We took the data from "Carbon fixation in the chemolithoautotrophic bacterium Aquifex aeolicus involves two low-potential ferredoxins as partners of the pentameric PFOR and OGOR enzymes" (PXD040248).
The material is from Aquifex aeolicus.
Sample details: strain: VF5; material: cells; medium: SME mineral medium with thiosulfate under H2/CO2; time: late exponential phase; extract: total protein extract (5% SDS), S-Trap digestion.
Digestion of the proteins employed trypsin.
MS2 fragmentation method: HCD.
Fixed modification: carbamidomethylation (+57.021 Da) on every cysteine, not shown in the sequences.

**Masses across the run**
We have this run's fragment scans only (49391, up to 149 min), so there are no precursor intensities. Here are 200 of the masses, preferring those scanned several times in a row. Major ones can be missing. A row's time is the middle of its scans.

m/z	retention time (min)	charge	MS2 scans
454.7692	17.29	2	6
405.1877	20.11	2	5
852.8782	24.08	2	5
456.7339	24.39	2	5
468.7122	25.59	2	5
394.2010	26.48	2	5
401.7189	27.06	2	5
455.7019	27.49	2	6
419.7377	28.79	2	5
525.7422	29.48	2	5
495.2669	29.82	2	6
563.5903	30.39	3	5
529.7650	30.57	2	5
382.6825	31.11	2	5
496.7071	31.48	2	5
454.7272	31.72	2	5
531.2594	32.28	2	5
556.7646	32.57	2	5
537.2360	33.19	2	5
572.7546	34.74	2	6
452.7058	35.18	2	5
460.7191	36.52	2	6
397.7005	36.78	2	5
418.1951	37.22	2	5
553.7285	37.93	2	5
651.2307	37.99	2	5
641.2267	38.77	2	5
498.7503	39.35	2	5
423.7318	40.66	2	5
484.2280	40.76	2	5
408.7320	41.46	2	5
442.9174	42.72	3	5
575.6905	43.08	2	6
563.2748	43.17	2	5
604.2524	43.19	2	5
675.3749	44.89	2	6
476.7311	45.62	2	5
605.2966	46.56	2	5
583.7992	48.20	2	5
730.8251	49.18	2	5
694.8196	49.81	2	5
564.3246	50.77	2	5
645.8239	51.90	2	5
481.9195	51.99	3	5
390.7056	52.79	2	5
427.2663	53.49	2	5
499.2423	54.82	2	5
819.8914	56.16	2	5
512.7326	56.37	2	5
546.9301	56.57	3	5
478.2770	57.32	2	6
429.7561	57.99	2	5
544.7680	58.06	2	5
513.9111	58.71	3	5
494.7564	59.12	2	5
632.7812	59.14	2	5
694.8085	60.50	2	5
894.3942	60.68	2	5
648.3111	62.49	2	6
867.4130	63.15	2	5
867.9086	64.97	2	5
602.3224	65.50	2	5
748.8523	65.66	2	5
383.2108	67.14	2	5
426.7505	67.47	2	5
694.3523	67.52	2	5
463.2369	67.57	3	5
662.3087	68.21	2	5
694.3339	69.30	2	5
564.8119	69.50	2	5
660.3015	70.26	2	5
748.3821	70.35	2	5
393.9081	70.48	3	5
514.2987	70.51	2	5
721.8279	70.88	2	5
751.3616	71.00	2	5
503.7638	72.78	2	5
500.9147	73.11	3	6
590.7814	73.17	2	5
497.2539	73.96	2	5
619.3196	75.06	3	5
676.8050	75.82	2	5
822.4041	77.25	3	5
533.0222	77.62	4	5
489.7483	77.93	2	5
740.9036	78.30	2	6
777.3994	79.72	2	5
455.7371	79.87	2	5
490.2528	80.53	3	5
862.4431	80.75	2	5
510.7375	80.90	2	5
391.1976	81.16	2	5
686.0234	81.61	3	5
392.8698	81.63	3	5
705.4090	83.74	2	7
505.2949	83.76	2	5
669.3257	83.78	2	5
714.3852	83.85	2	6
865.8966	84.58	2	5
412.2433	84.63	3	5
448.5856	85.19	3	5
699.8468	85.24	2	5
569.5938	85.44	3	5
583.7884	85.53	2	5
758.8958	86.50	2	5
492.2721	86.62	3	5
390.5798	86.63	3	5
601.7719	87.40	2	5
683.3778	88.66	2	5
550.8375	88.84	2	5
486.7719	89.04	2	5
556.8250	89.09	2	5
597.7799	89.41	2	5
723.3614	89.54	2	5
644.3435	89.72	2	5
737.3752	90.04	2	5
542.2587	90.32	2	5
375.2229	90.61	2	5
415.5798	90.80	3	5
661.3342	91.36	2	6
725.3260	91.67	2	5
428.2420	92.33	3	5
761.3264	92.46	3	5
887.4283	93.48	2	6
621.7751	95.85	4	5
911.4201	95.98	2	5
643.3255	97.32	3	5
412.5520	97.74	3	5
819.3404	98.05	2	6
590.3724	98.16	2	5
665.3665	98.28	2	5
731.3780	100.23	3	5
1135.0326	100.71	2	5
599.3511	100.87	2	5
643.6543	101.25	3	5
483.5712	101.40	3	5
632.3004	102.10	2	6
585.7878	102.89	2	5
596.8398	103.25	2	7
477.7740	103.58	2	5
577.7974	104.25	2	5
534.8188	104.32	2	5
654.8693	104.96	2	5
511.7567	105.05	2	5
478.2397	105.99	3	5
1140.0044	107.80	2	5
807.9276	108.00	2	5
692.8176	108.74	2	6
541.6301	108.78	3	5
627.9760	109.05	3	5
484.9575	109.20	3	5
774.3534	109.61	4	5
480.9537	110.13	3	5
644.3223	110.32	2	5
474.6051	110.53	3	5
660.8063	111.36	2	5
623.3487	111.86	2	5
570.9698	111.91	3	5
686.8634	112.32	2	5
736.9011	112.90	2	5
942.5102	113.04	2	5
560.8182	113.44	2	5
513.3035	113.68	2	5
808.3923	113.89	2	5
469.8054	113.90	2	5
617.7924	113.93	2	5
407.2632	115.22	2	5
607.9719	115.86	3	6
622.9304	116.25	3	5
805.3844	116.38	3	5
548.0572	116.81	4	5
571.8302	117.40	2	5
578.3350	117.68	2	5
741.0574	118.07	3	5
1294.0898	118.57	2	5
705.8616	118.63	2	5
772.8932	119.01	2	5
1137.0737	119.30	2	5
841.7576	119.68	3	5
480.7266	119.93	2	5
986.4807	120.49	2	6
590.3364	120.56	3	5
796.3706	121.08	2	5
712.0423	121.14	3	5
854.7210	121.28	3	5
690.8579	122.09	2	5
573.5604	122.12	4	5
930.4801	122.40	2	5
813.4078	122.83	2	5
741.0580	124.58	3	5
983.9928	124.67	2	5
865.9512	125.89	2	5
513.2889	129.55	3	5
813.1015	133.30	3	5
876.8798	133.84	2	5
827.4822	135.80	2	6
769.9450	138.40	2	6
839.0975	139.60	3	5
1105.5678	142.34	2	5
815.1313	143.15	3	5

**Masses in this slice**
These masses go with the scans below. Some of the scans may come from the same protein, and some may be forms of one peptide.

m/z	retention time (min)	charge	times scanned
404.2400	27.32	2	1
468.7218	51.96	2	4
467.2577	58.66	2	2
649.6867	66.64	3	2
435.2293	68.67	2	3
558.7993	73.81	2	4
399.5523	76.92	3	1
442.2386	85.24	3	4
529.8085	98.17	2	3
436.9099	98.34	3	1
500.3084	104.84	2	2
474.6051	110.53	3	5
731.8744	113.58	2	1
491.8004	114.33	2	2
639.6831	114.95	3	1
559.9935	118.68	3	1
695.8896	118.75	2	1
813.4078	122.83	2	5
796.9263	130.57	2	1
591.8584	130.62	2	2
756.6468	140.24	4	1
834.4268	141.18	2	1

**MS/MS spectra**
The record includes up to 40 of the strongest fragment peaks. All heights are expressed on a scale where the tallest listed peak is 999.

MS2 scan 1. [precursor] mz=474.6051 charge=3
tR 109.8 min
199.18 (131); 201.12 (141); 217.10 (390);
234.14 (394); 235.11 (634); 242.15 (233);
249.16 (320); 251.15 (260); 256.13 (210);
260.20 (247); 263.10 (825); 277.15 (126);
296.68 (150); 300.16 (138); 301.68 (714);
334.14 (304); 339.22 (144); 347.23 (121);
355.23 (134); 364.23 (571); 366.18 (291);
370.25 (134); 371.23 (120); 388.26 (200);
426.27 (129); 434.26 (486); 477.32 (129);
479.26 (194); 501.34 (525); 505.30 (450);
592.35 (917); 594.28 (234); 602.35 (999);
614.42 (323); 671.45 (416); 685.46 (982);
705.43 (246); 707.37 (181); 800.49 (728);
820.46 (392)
Peak assignments: y2 (234.14), y3 (347.23), y4 (434.26), y5 (505.30), y6 (602.35), y6^2 (301.68), b3 (364.23), b4 (477.32), b5 (592.35), b5^2 (296.68), b6 (705.43), b7 (820.46), a2 (199.18), internal-PAS (256.13), internal-HID (366.18), internal-IHID (479.26)
Possible peptides:
#1 IIHIDIDPASISK (prob. 99%)
Source protein: Acetolactate synthase (ilvB, O66759)

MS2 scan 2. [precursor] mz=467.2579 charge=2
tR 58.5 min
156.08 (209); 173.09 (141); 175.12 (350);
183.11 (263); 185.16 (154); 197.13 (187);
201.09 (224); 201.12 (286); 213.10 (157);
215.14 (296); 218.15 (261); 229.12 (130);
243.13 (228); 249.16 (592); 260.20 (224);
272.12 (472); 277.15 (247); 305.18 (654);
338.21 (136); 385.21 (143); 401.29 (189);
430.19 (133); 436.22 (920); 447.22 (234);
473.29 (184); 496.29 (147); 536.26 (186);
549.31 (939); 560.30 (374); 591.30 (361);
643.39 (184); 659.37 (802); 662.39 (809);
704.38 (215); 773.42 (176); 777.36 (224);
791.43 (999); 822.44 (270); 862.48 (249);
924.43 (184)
Peak assignments: y2 (218.15), y3 (305.18), y4 (436.22), y5 (549.31), y6 (662.39), y7 (791.43), y8 (862.48), b3 (272.12), b4 (385.21), y2-NH3 (201.12), y7-H2O (773.42), internal-AE-CO (173.09), internal-AE (201.09), internal-EL-CO (215.14), internal-EL (243.13)
Possible peptides:
#1 AAELIMSAK (prob. 99%)
Source protein: Acetolactate synthase (ilvB, O66759)

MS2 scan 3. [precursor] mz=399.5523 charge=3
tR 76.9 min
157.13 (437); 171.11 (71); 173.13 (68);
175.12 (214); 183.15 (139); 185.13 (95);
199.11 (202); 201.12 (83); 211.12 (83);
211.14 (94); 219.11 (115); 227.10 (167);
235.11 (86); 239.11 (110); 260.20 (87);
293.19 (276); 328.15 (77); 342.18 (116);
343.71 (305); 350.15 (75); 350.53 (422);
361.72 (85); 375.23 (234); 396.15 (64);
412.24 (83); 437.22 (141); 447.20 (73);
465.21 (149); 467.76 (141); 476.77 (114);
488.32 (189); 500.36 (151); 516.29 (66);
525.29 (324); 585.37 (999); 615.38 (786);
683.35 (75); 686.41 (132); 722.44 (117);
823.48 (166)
Peak assignments: y1 (175.12), y3 (375.23), y4 (488.32), y5 (585.37), y5^2 (293.19), y6 (722.44), y6^2 (361.72), y7 (823.48), y7^2 (412.24), y8^2 (476.77), y9^2 (525.29), y9^3 (350.53), y8-H2O^2 (467.76), y9-H2O^2 (516.29), internal-LS-CO (173.13), internal-PL-CO (183.15), internal-PE-CO (199.11), internal-LS (201.12), internal-TH-CO (211.12), internal-PL (211.14), internal-PE (227.10), internal-TH (239.11), internal-PET (328.15), internal-PETH (465.21)
Possible peptides:
#1 FPETHPLSLR (prob. 99%)
Source protein: Acetolactate synthase (ilvB, O66759)

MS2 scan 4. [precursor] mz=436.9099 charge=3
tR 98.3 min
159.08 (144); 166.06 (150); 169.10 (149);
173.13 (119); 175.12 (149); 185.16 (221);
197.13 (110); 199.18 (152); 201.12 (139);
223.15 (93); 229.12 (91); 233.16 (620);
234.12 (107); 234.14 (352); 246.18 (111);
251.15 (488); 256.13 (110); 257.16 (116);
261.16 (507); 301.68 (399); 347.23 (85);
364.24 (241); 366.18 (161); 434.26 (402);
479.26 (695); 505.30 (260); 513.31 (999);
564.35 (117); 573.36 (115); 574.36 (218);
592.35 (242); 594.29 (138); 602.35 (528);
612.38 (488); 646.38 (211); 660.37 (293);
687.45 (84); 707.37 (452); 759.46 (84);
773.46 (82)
Against scan 1, the neutral mass is about 113.09 Da lighter. The peaks in common include scan 1's y2, y3, y4, y5, y6 and y6^2. Moved by the same mass: that scan's b3 to 251.15 (b2 here), b4 to 364.24 (b3 here), b5 to 479.26 (b4 here), b6 to 592.35 (b5 here), b7 to 707.37 (b6 here).
Peak assignments: y2 (234.14), y3 (347.23), y4 (434.26), y5 (505.30), y6 (602.35), y6^2 (301.68), b2 (251.15), b3 (364.24), b4 (479.26), b5 (592.35), b6 (707.37), a2 (223.15), a5 (564.35), internal-AS (159.08), internal-PA (169.10), internal-SI-CO (173.13), internal-SI (201.12), internal-ID (229.12), internal-PAS (256.13), internal-HID (366.18)
Possible peptides:
#1 IHIDIDPASISK (prob. 99%)
Source protein: Acetolactate synthase (ilvB, O66759)

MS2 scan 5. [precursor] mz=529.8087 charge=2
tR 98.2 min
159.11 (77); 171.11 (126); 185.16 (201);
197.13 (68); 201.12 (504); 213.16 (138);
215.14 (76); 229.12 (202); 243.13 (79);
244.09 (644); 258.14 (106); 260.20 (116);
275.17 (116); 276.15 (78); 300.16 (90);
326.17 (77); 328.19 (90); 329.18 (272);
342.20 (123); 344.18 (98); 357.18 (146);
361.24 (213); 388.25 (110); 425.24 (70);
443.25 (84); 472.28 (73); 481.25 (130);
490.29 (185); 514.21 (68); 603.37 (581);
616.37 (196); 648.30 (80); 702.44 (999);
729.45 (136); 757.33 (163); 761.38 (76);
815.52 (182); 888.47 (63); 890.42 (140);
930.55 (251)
Peak assignments: y2 (260.20), y3 (361.24), y4 (490.29), y5 (603.37), y6 (702.44), y7 (815.52), y8 (930.55), b3 (244.09), b4 (357.18), y4-H2O (472.28), a4 (329.18), internal-IV-CO (185.16), internal-TL-H2O (197.13), internal-DI-CO (201.12), internal-IV (213.16), internal-TL (215.14), internal-DI (229.12), internal-IE (243.13), internal-ADI (300.16), internal-IET-H2O (326.17), internal-DIV (328.19), internal-VIE (342.20), internal-IET (344.18), internal-VIET (443.25)
Possible peptides:
#1 GADIVIETLK (prob. 99%)
Source protein: Acetolactate synthase (ilvB, O66759)
Looks chimeric with: DKPESAEVIDIIQK (3+, m/z 528.95): y2 (275.17), y3 (388.25), y5 (616.37), y6 (729.45), b7 (757.33)

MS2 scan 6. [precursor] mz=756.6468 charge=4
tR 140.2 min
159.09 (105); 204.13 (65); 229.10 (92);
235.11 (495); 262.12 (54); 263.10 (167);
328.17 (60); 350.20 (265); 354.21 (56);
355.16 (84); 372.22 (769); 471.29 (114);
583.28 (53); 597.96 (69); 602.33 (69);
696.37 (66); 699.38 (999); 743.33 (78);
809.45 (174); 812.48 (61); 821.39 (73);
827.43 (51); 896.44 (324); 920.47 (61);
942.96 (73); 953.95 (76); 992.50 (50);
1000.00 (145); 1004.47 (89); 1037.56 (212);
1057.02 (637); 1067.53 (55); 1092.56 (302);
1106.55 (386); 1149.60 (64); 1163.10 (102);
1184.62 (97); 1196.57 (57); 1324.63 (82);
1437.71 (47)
Peak assignments: y2 (204.13), y4 (372.22), y5 (471.29), y6 (602.33), y7 (699.38), y7^2 (350.20), y8 (812.48), y15^2 (827.43), y16^2 (920.47), b6 (696.37), b7 (809.45), b9 (1037.56), b10 (1184.62), b16^2 (1000.00), b17^2 (1057.02), b18^2 (1106.55), b19^2 (1163.10), y4-H2O (354.21), internal-PM (229.10), internal-PMV (328.17), imm W (159.09)
Possible peptides:
#1 IDDRPVIIDFWVDREENVLPMVPAGK (prob. 99%)
Source protein: Acetolactate synthase (ilvB, O66759)
Looks chimeric with: DFTDPEQIQEFVTHSWYK (3+, m/z 757.35): b2 (263.10), y4 (583.28), y6 (821.39), y8 (1067.53), y9 (1196.57), y10 (1324.63), y11 (1437.71)

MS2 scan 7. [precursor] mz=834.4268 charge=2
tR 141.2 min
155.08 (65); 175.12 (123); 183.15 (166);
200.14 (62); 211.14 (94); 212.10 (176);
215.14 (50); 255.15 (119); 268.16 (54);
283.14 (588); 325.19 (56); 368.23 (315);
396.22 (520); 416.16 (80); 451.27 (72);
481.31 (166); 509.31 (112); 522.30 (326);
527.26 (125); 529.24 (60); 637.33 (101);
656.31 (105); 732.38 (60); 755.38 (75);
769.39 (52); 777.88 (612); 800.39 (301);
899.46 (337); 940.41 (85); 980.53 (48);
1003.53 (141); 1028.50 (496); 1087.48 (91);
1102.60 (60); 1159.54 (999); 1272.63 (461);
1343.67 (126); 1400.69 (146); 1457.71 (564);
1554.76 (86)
Peak assignments: y1 (175.12), y3 (451.27), y4 (522.30), y5 (637.33), y6 (800.39), y7 (899.46), y8 (1028.50), y9 (1159.54), y10 (1272.63), y11 (1343.67), y12 (1400.69), y13 (1457.71), y14 (1554.76), y14^2 (777.88), b2 (211.14), b3 (268.16), b4 (325.19), b5 (396.22), b6 (509.31), b8 (769.39), a2 (183.15), a5 (368.23), a6 (481.31), internal-PG (155.08), internal-PGG (212.10), internal-PGGA (283.14), internal-PGGAIM (527.26)
Possible peptides:
#1 LPGGAIMEVYDALYR (prob. 99%)
Source protein: Acetolactate synthase (ilvB, O66759)

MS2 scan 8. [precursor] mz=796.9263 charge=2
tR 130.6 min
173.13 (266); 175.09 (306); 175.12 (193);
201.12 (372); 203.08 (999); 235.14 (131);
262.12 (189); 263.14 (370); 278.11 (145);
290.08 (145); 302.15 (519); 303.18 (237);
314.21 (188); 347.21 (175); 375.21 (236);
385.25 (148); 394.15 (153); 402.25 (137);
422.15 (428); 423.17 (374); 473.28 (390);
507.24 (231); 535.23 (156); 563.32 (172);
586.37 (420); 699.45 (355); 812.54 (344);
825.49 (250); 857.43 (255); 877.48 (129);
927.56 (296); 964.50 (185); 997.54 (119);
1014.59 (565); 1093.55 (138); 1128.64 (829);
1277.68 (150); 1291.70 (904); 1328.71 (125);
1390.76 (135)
Peak assignments: y1 (175.12), y3 (303.18), y4 (402.25), y5 (473.28), y6 (586.37), y7 (699.45), y8 (812.54), y9 (927.56), y10 (1014.59), y11 (1128.64), y12 (1291.70), y13 (1390.76), b2 (203.08), b3 (302.15), a2 (175.09), internal-VY-CO (235.14), internal-VY (263.14), internal-YN (278.11)
Possible peptides:
#1 MAVYNSDLLIAVGAR (prob. 99%)
Source protein: Acetolactate synthase (ilvB, O66759)

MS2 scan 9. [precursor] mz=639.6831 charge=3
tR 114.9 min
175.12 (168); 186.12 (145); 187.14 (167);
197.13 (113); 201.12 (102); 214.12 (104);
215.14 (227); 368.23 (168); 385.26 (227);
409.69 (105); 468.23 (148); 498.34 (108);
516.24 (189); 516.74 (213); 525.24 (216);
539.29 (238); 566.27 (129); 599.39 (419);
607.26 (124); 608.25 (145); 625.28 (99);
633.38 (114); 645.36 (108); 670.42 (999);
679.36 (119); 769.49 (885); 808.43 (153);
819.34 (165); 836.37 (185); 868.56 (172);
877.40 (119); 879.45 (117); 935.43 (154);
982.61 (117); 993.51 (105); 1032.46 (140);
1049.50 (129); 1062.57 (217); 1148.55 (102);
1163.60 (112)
Peak assignments: y1 (175.12), y3 (385.26), y4 (498.34), y5 (599.39), y6 (670.42), y7 (769.49), y8 (868.56), y9 (982.61), b5 (625.28), b7 (836.37), b8 (935.43), b8^2 (468.23), b9 (1049.50), b9^2 (525.24), b10 (1148.55), y3-NH3 (368.23), b5-H2O (607.26), b5-NH3 (608.25), b7-NH3 (819.34), b7-H2O^2 (409.69), b9-NH3 (1032.46), b9-H2O^2 (516.24), b9-NH3^2 (516.74), b10-NH3^2 (566.27), internal-NV-CO (186.12), internal-TI-CO (187.14), internal-TI-H2O (197.13), internal-NV (214.12), internal-TI (215.14)
Possible peptides:
#1 QIMHDPNVNVVATIPIR (prob. 99%)
Source protein: Nucleoside-triphosphatase THEP1 (aq_1292, O67322)

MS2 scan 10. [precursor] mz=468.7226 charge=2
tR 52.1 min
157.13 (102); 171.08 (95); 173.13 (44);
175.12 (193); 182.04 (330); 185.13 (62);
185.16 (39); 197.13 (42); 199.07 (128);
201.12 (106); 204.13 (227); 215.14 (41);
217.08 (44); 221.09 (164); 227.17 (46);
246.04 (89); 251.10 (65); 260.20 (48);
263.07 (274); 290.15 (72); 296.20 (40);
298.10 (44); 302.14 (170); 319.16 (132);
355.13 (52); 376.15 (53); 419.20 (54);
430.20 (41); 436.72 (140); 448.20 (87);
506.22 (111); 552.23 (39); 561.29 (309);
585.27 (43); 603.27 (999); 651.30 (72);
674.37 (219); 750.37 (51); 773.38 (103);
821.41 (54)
Peak assignments: y2 (204.13), y3 (319.16), y4 (448.20), y5 (561.29), y6 (674.37), y7 (821.41), b2 (263.07), b3 (376.15), y4-H2O (430.20), b2-CH4SO (199.07), prec-CH4SO^2 (436.72)
Possible peptides:
#1 DM(+15.99)ILEDGK (prob. 99%)
Source protein: Acetolactate synthase (ilvB, O66759)

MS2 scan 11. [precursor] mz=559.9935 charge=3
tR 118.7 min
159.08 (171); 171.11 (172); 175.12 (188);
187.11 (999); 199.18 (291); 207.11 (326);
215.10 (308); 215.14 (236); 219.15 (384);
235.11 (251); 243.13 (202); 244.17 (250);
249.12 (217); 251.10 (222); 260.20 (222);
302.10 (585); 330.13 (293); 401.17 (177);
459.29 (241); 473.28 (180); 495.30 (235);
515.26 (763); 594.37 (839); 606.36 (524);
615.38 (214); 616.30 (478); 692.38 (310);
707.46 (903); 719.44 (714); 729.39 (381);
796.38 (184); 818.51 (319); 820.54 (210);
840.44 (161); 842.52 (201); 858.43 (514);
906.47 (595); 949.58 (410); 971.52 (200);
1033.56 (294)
Peak assignments: y1 (175.12), y4 (515.26), y5 (616.30), y6 (729.39), y7 (858.43), y8 (971.52), b5 (495.30), b6 (594.37), b7 (707.46), b8 (820.54), b9 (949.58)
Possible peptides:
#1 RLPGAVLIELTPENR (prob. 99%)
Source protein: Nucleoside-triphosphatase THEP1 (aq_1292, O67322)

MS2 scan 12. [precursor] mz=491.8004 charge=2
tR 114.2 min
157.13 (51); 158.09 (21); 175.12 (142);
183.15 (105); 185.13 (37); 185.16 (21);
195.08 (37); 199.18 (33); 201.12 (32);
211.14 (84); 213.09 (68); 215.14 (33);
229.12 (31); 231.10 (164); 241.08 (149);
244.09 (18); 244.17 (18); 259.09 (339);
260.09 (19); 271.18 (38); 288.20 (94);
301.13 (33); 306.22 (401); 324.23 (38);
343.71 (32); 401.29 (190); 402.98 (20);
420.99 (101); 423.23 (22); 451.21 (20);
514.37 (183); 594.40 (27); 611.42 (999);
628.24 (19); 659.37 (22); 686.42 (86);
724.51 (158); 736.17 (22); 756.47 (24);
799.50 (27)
Peak assignments: y1 (175.12), y2 (288.20), y3 (401.29), y4 (514.37), y5 (611.42), y5^2 (306.22), y6 (724.51), b2 (259.09), y1-NH3 (158.09), y2-NH3 (271.18), y5-NH3 (594.40), b2-H2O (241.08), b4-H2O (451.21), a2 (231.10), internal-LP-CO (183.15), internal-LP (211.14), internal-LPL (324.23)
Possible peptides:
#1 EELPLILR (prob. 99%)
Source protein: Acetolactate synthase (ilvB, O66759)

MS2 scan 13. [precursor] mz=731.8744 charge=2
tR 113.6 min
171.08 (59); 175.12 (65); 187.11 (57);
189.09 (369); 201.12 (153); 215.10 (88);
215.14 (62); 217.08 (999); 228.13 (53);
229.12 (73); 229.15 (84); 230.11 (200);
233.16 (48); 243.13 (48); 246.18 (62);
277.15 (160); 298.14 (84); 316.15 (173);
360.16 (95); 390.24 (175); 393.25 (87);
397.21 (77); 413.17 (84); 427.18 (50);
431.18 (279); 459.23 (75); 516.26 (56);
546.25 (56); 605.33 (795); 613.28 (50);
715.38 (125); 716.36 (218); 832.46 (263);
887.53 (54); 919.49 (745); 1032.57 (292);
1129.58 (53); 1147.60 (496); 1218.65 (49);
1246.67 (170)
Peak assignments: y2 (246.18), y3 (393.25), y5 (605.33), y7 (832.46), y8 (919.49), y9 (1032.57), y10 (1147.60), y11 (1246.67), b2 (217.08), b3 (316.15), b4 (431.18), y2-NH3 (229.15), y6-H2O (715.38), y6-NH3 (716.36), y10-H2O (1129.58), b3-H2O (298.14), b4-H2O (413.17), b6-H2O (613.28), a2 (189.09), internal-SV (187.11), internal-LS (201.12), internal-VD (215.10), internal-VQ (228.13), internal-EV (229.12), internal-PDF (360.16), internal-PDFV (459.23)
Possible peptides:
#1 SEVDLSVQPDFVK (prob. 99%)
Source protein: Acetolactate synthase (ilvB, O66759)

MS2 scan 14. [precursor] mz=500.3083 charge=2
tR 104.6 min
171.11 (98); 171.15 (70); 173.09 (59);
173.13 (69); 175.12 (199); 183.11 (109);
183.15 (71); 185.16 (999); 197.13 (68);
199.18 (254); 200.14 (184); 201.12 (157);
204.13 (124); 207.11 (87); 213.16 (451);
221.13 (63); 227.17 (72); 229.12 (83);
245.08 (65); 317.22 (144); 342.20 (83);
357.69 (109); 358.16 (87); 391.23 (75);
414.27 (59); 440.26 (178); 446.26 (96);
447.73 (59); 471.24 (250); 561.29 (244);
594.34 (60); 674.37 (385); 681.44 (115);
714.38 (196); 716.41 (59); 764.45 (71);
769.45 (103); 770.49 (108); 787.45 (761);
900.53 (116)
Peak assignments: y2 (204.13), y3 (317.22), y4 (446.26), y5 (561.29), y6 (674.37), y7 (787.45), y8 (900.53), b2 (213.16), y7-H2O (769.45), a2 (185.16), internal-IG (171.11), internal-II-CO (199.18), internal-ID-CO (201.12), internal-II (227.17), internal-ID (229.12), internal-DE (245.08), internal-IID (342.20), internal-IDE (358.16), internal-IIDE (471.24)
Possible peptides:
#1 VIIIDEIGK (prob. 99%)
Source protein: Nucleoside-triphosphatase THEP1 (aq_1292, O67322)

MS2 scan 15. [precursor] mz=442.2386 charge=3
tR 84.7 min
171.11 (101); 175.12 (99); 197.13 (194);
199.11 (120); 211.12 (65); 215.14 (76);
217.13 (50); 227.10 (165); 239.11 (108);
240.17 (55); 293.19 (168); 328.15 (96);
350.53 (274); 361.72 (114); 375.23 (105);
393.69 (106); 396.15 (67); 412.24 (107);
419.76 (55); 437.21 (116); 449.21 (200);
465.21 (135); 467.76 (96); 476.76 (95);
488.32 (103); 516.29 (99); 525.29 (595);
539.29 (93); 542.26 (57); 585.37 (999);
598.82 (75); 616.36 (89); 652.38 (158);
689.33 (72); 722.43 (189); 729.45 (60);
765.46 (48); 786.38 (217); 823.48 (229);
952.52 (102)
Compared with scan 3, the neutral mass is about 128.06 Da heavier. Shared peaks include that scan's y5^2, y6, y6^2, y7, y7^2, y8^2, y9^2 and y9^3.
Peak assignments: y1 (175.12), y3 (375.23), y4 (488.32), y5 (585.37), y5^2 (293.19), y6 (722.43), y6^2 (361.72), y7 (823.48), y7^2 (412.24), y8 (952.52), y8^2 (476.76), y9^2 (525.29), y9^3 (350.53), y10^2 (598.82), y8-H2O^2 (467.76), y9-H2O^2 (516.29), internal-PE-CO (199.11), internal-TH-CO (211.12), internal-PE (227.10), internal-TH (239.11), internal-PET (328.15), internal-PETH (465.21)
Possible peptides:
#1 GAFPETHPLSLR (prob. 99%)
Source protein: Acetolactate synthase (ilvB, O66759)

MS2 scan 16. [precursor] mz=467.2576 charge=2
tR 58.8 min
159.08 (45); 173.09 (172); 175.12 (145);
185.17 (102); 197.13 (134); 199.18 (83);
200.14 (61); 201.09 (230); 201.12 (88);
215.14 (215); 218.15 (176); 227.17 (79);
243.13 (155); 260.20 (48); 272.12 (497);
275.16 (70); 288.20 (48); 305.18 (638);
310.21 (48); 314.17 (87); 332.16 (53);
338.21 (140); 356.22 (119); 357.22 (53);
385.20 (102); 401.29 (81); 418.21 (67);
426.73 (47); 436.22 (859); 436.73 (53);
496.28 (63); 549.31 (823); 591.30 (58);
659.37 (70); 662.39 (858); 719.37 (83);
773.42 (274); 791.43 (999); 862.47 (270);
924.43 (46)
Same precursor as scan 2 and at about the same time. Recurring here: scan 2's b4, y2, y3, y4, y5, y6, y7 and y8.
Peak assignments: y2 (218.15), y3 (305.18), y4 (436.22), y5 (549.31), y5^2 (275.16), y6 (662.39), y7 (791.43), y8 (862.47), b3 (272.12), b4 (385.20), y2-H2O (200.14), y2-NH3 (201.12), y4-H2O (418.21), y7-H2O (773.42), a4 (357.22), internal-SA (159.08), internal-AE-CO (173.09), internal-LI-CO (199.18), internal-AE (201.09), internal-EL-CO (215.14), internal-LI (227.17), internal-EL (243.13), internal-AEL (314.17), internal-IMS (332.16), internal-ELI-H2O (338.21), internal-ELI (356.22)
Possible peptides:
#1 AAELIMSAK (prob. 99%)
Source protein: Acetolactate synthase (ilvB, O66759)

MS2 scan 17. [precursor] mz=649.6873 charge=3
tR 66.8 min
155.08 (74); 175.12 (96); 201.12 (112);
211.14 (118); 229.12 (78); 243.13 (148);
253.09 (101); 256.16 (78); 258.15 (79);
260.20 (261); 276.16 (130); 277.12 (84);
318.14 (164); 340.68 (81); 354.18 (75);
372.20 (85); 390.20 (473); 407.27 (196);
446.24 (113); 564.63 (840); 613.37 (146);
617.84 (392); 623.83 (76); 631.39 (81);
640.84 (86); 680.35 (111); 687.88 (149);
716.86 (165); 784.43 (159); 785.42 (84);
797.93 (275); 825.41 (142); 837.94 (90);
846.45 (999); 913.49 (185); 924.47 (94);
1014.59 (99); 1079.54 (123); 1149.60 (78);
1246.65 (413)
Peak assignments: y2 (260.20), y5 (613.37), y7 (784.43), y8 (913.49), y10 (1149.60), y11 (1246.65), y11^2 (623.83), y12^2 (687.88), y14^2 (797.93), y15^2 (846.45), y15^3 (564.63), b3 (256.16), y15-NH3^2 (837.94), internal-PGY (318.14), internal-PGYK (446.24), internal-PGYKPH (680.35)
Possible peptides:
#1 AALPGYKPHVEGNPQQIK (prob. 99%)
Source protein: Acetolactate synthase (ilvB, O66759)

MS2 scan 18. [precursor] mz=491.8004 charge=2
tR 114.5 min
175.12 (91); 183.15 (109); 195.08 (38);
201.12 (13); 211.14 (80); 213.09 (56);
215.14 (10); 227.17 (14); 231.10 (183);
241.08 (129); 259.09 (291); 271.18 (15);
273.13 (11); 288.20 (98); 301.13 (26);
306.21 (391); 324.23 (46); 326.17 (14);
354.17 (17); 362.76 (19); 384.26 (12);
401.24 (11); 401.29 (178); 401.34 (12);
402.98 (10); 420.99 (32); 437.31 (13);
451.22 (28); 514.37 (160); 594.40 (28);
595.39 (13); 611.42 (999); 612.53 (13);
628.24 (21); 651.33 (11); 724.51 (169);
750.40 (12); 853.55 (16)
Same precursor as scan 12 and at about the same time. Recurring here: that scan's b2, y1, y2, y3, y4, y5, y5^2 and y6.
Peak assignments: y1 (175.12), y2 (288.20), y3 (401.29), y4 (514.37), y5 (611.42), y5^2 (306.21), y6 (724.51), y6^2 (362.76), y7 (853.55), b2 (259.09), y2-NH3 (271.18), y3-NH3 (384.26), y5-NH3 (594.40), b2-H2O (241.08), b3-H2O (354.17), b4-H2O (451.22), a2 (231.10), internal-LP-CO (183.15), internal-LP (211.14), internal-LI (227.17), internal-LPL (324.23), internal-LPLI (437.31)
Possible peptides:
#1 EELPLILR (prob. 99%)
Source protein: Acetolactate synthase (ilvB, O66759)

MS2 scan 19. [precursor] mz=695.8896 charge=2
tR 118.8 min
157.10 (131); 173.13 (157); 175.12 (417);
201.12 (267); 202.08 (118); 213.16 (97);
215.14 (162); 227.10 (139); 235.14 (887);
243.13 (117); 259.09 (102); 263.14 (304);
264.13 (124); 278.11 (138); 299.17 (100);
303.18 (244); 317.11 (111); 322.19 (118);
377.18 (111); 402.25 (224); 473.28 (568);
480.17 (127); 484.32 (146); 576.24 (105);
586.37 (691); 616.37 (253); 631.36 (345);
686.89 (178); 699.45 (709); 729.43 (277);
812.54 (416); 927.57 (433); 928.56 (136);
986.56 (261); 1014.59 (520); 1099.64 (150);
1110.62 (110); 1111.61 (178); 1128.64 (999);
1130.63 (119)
Relative to scan 8, this peptide measures about 202.07 Da lighter. Shared peaks include that scan's y4, y5, y6, y7, y8, y9, y10 and y11.
Peak assignments: y1 (175.12), y3 (303.18), y4 (402.25), y5 (473.28), y6 (586.37), y7 (699.45), y8 (812.54), y9 (927.57), y10 (1014.59), y11 (1128.64), b2 (263.14), b3 (377.18), y11-H2O (1110.62), y11-NH3 (1111.61), a2 (235.14), prec-H2O^2 (686.89), internal-VG (157.10), internal-NS (202.08), internal-YN (278.11), internal-AVGA (299.17), internal-NSD (317.11), internal-YNSD (480.17)
Possible peptides:
#1 VYNSDLLIAVGAR (prob. 99%)
Source protein: Acetolactate synthase (ilvB, O66759)

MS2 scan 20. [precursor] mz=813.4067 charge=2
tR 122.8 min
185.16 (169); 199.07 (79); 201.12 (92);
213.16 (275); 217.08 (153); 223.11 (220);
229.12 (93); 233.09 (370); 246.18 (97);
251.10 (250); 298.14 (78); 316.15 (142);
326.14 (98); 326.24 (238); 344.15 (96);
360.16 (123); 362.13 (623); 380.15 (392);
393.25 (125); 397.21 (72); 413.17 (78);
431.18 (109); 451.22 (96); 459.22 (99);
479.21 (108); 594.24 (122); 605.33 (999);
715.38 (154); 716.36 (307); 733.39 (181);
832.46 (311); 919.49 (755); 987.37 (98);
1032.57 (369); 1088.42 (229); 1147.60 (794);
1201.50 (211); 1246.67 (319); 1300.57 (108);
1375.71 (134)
Against scan 13, the neutral mass is about 163.06 Da heavier. Recurring here: that scan's y2, y3, y5, y7, y8, y9, y10 and y11. Shifted by that mass: that scan's b2 to 380.15 (b3 here), b3 to 479.21 (b4 here), b4 to 594.24 (b5 here).
Peak assignments: y2 (246.18), y3 (393.25), y5 (605.33), y6 (733.39), y7 (832.46), y8 (919.49), y9 (1032.57), y10 (1147.60), y11 (1246.67), y12 (1375.71), b2 (251.10), b3 (380.15), b4 (479.21), b5 (594.24), y6-H2O (715.38), y6-NH3 (716.36), b2-H2O (233.09), b3-H2O (362.13), a2 (223.11), a4 (451.22), internal-SE-H2O (199.07), internal-LS (201.12), internal-SE (217.08), internal-EV (229.12), internal-SEV-H2O (298.14), internal-SEV (316.15), internal-EVD-H2O (326.14), internal-EVD (344.15), internal-PDF (360.16), internal-SEVD (431.18), internal-PDFV (459.22)
Possible peptides:
#1 YSEVDLSVQPDFVK (prob. 99%)
Source protein: Acetolactate synthase (ilvB, O66759)
Looks chimeric with: VLLVLTDAYSDCEK (2+, m/z 813.41): b2 (213.16), b3 (326.24), y8 (987.37), y9 (1088.42), y10 (1201.50), y11 (1300.57)

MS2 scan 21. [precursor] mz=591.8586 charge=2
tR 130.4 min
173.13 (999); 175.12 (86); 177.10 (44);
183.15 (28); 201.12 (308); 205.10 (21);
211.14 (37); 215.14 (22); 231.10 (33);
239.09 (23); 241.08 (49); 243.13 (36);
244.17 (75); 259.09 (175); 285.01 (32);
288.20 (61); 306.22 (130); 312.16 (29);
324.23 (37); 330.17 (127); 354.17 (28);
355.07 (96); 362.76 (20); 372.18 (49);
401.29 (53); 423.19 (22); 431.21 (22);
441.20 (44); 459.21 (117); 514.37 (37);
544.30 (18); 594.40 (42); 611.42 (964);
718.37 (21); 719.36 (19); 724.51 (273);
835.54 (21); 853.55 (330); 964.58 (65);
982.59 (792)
Relative to scan 12, this peptide measures about 200.12 Da heavier. Recurring here: scan 12's y1, y2, y3, y4, y5, y5^2 and y6. Moved by the same mass: that scan's b2 to 459.21 (b4 here).
Peak assignments: y1 (175.12), y2 (288.20), y3 (401.29), y4 (514.37), y5 (611.42), y5^2 (306.22), y6 (724.51), y6^2 (362.76), y7 (853.55), y8 (982.59), b2 (201.12), b3 (330.17), b4 (459.21), y5-NH3 (594.40), y7-H2O (835.54), y8-H2O (964.58), b3-H2O (312.16), b4-H2O (441.20), a2 (173.13), a4 (431.21), internal-LP-CO (183.15), internal-LP (211.14), internal-IE-CO (215.14), internal-EE-CO (231.10), internal-EE-H2O (241.08), internal-IE (243.13), internal-EE (259.09), internal-LPL (324.23), internal-IEE-H2O (354.17), internal-IEE (372.18)
Possible peptides:
#1 SIEELPLILR (prob. 99%)
Source protein: Acetolactate synthase (ilvB, O66759)

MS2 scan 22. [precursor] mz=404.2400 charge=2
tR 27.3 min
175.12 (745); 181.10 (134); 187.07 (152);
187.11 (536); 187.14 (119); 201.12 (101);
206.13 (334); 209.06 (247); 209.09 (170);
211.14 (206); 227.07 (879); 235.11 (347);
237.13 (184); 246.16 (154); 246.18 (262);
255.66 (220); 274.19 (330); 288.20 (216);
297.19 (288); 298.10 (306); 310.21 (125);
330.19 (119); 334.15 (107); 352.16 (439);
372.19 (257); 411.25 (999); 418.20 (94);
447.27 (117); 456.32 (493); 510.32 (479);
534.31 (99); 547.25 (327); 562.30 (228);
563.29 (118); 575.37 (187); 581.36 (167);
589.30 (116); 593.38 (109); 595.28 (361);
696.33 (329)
Peak assignments: y2 (246.18), y4 (456.32), y5 (593.38), y5^2 (297.19), b3 (352.16), b5 (562.30), b3-H2O (334.15), a2 (187.11), a5 (534.31), internal-PLV (310.21), internal-VHPL (447.27)
Possible peptides:
#1 DVHPLVK (prob. 85%)
Source protein: Nucleoside-triphosphatase THEP1 (aq_1292, O67322)

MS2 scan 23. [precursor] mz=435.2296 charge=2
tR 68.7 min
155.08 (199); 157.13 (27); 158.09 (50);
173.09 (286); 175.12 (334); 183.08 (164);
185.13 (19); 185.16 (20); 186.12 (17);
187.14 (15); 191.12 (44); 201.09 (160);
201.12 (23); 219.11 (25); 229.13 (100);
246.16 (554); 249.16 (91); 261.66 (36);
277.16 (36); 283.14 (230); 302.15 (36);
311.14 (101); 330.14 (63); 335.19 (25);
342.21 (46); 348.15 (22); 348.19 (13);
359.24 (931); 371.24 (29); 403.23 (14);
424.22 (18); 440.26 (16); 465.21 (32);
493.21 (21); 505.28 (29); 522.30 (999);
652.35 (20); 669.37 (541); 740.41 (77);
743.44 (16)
Peak assignments: y1 (175.12), y2 (246.16), y3 (359.24), y4 (522.30), y4^2 (261.66), y5 (669.37), y5^2 (335.19), y6 (740.41), b2 (201.09), b3 (348.15), y1-NH3 (158.09), y2-NH3 (229.13), y3-NH3 (342.21), y4-NH3 (505.28), y5-NH3 (652.35), b2-H2O (183.08), b3-H2O (330.14), b4-H2O (493.21), a2 (173.09), internal-IA-CO (157.13), internal-IA (185.13), internal-AF-CO (191.12), internal-AF (219.11), internal-YI-CO (249.16), internal-YI (277.16), internal-FY-CO (283.14), internal-FY (311.14), internal-YIA (348.19), internal-FYI (424.22)
Possible peptides:
#1 EAFYIAR (prob. 99%)
Source protein: Acetolactate synthase (ilvB, O66759)

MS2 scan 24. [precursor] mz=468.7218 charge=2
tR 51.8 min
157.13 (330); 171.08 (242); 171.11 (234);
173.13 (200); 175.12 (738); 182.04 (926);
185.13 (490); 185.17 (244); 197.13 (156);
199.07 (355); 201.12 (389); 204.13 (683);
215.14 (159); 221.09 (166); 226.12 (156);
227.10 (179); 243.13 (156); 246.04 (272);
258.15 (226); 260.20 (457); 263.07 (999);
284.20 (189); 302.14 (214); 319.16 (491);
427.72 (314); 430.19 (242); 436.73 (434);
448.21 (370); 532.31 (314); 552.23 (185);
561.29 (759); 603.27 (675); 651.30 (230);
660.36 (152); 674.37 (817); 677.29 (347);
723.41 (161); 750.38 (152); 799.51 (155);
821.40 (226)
Same precursor as scan 10 and at about the same time. The peaks in common include scan 10's b2, y2, y3, y4, y5, y6 and y7.
Peak assignments: y2 (204.13), y3 (319.16), y4 (448.21), y5 (561.29), y6 (674.37), y7 (821.40), b2 (263.07), y3-NH3 (302.14), y4-H2O (430.19), b2-CH4SO (199.07)
Possible peptides:
#1 DM(+15.99)ILEDGK (prob. 99%)
Source protein: Acetolactate synthase (ilvB, O66759)

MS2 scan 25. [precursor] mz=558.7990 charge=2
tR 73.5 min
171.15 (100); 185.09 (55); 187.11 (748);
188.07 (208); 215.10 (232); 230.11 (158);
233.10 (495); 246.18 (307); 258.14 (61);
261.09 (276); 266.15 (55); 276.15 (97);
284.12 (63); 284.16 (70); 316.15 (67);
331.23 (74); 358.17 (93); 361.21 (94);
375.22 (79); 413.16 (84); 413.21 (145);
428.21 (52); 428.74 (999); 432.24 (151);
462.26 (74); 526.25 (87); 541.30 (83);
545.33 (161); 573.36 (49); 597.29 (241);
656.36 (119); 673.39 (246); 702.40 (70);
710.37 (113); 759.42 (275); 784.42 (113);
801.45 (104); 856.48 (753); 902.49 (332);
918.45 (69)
Peak assignments: y2 (246.18), y3 (361.21), y4 (432.24), y5 (545.33), y6 (673.39), y7 (801.45), y8 (902.49), b2 (215.10), b3 (316.15), y6-NH3 (656.36), y7-NH3 (784.42), a2 (187.11), internal-TQQ (358.17), internal-QIAD (428.21)
Possible peptides:
#1 DVTQQIADVK (prob. 99%)
Source protein: Acetolactate synthase (ilvB, O66759)
Looks chimeric with: MEPGEEIAIK (2+, m/z 558.78): b2 (261.09), y3 (331.23), y5 (573.36), y6 (702.40), y7 (759.42), y8 (856.48)

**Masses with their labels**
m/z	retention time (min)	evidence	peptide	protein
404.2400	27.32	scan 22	DVHPLVK	aq_1292
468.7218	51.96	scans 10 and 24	DM(+15.99)ILEDGK	ilvB
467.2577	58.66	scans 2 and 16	AAELIMSAK	ilvB
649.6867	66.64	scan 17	AALPGYKPHVEGNPQQIK	ilvB
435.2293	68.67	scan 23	EAFYIAR	ilvB
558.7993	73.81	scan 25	DVTQQIADVK	ilvB
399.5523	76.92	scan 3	FPETHPLSLR	ilvB
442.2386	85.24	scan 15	GAFPETHPLSLR	ilvB
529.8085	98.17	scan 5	GADIVIETLK	ilvB
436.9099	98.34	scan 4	IHIDIDPASISK	ilvB
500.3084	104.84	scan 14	VIIIDEIGK	aq_1292
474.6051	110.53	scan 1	IIHIDIDPASISK	ilvB
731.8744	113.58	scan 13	SEVDLSVQPDFVK	ilvB
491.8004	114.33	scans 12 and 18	EELPLILR	ilvB
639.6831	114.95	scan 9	QIMHDPNVNVVATIPIR	aq_1292
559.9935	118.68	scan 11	RLPGAVLIELTPENR	aq_1292
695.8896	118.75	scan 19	VYNSDLLIAVGAR	ilvB
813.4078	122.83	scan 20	YSEVDLSVQPDFVK	ilvB
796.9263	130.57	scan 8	MAVYNSDLLIAVGAR	ilvB
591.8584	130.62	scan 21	SIEELPLILR	ilvB
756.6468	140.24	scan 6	IDDRPVIIDFWVDREENVLPMVPAGK	ilvB
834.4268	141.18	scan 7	LPGGAIMEVYDALYR	ilvB

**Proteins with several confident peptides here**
- Scans 1, 2, 3, 4, 5, 6, 7, 8, 10, 12, 13, 15, 16, 17, 18, 19, 20, 21, 23, 24 and 25: 18 peptides of Acetolactate synthase (ilvB, O66759). These scans cover residues 6-15, 25-39, 134-150, 164-173, 182-199, 201-209, 247-258, 270-284, 302-314, 496-509, 537-562 and 566-573 of its 585 residues.
- Scans 9, 11, 14 and 22: 4 peptides of Nucleoside-triphosphatase THEP1 (aq_1292, O67322). These scans cover residues 102-110, 124-147 and 151-165 of its 178 residues.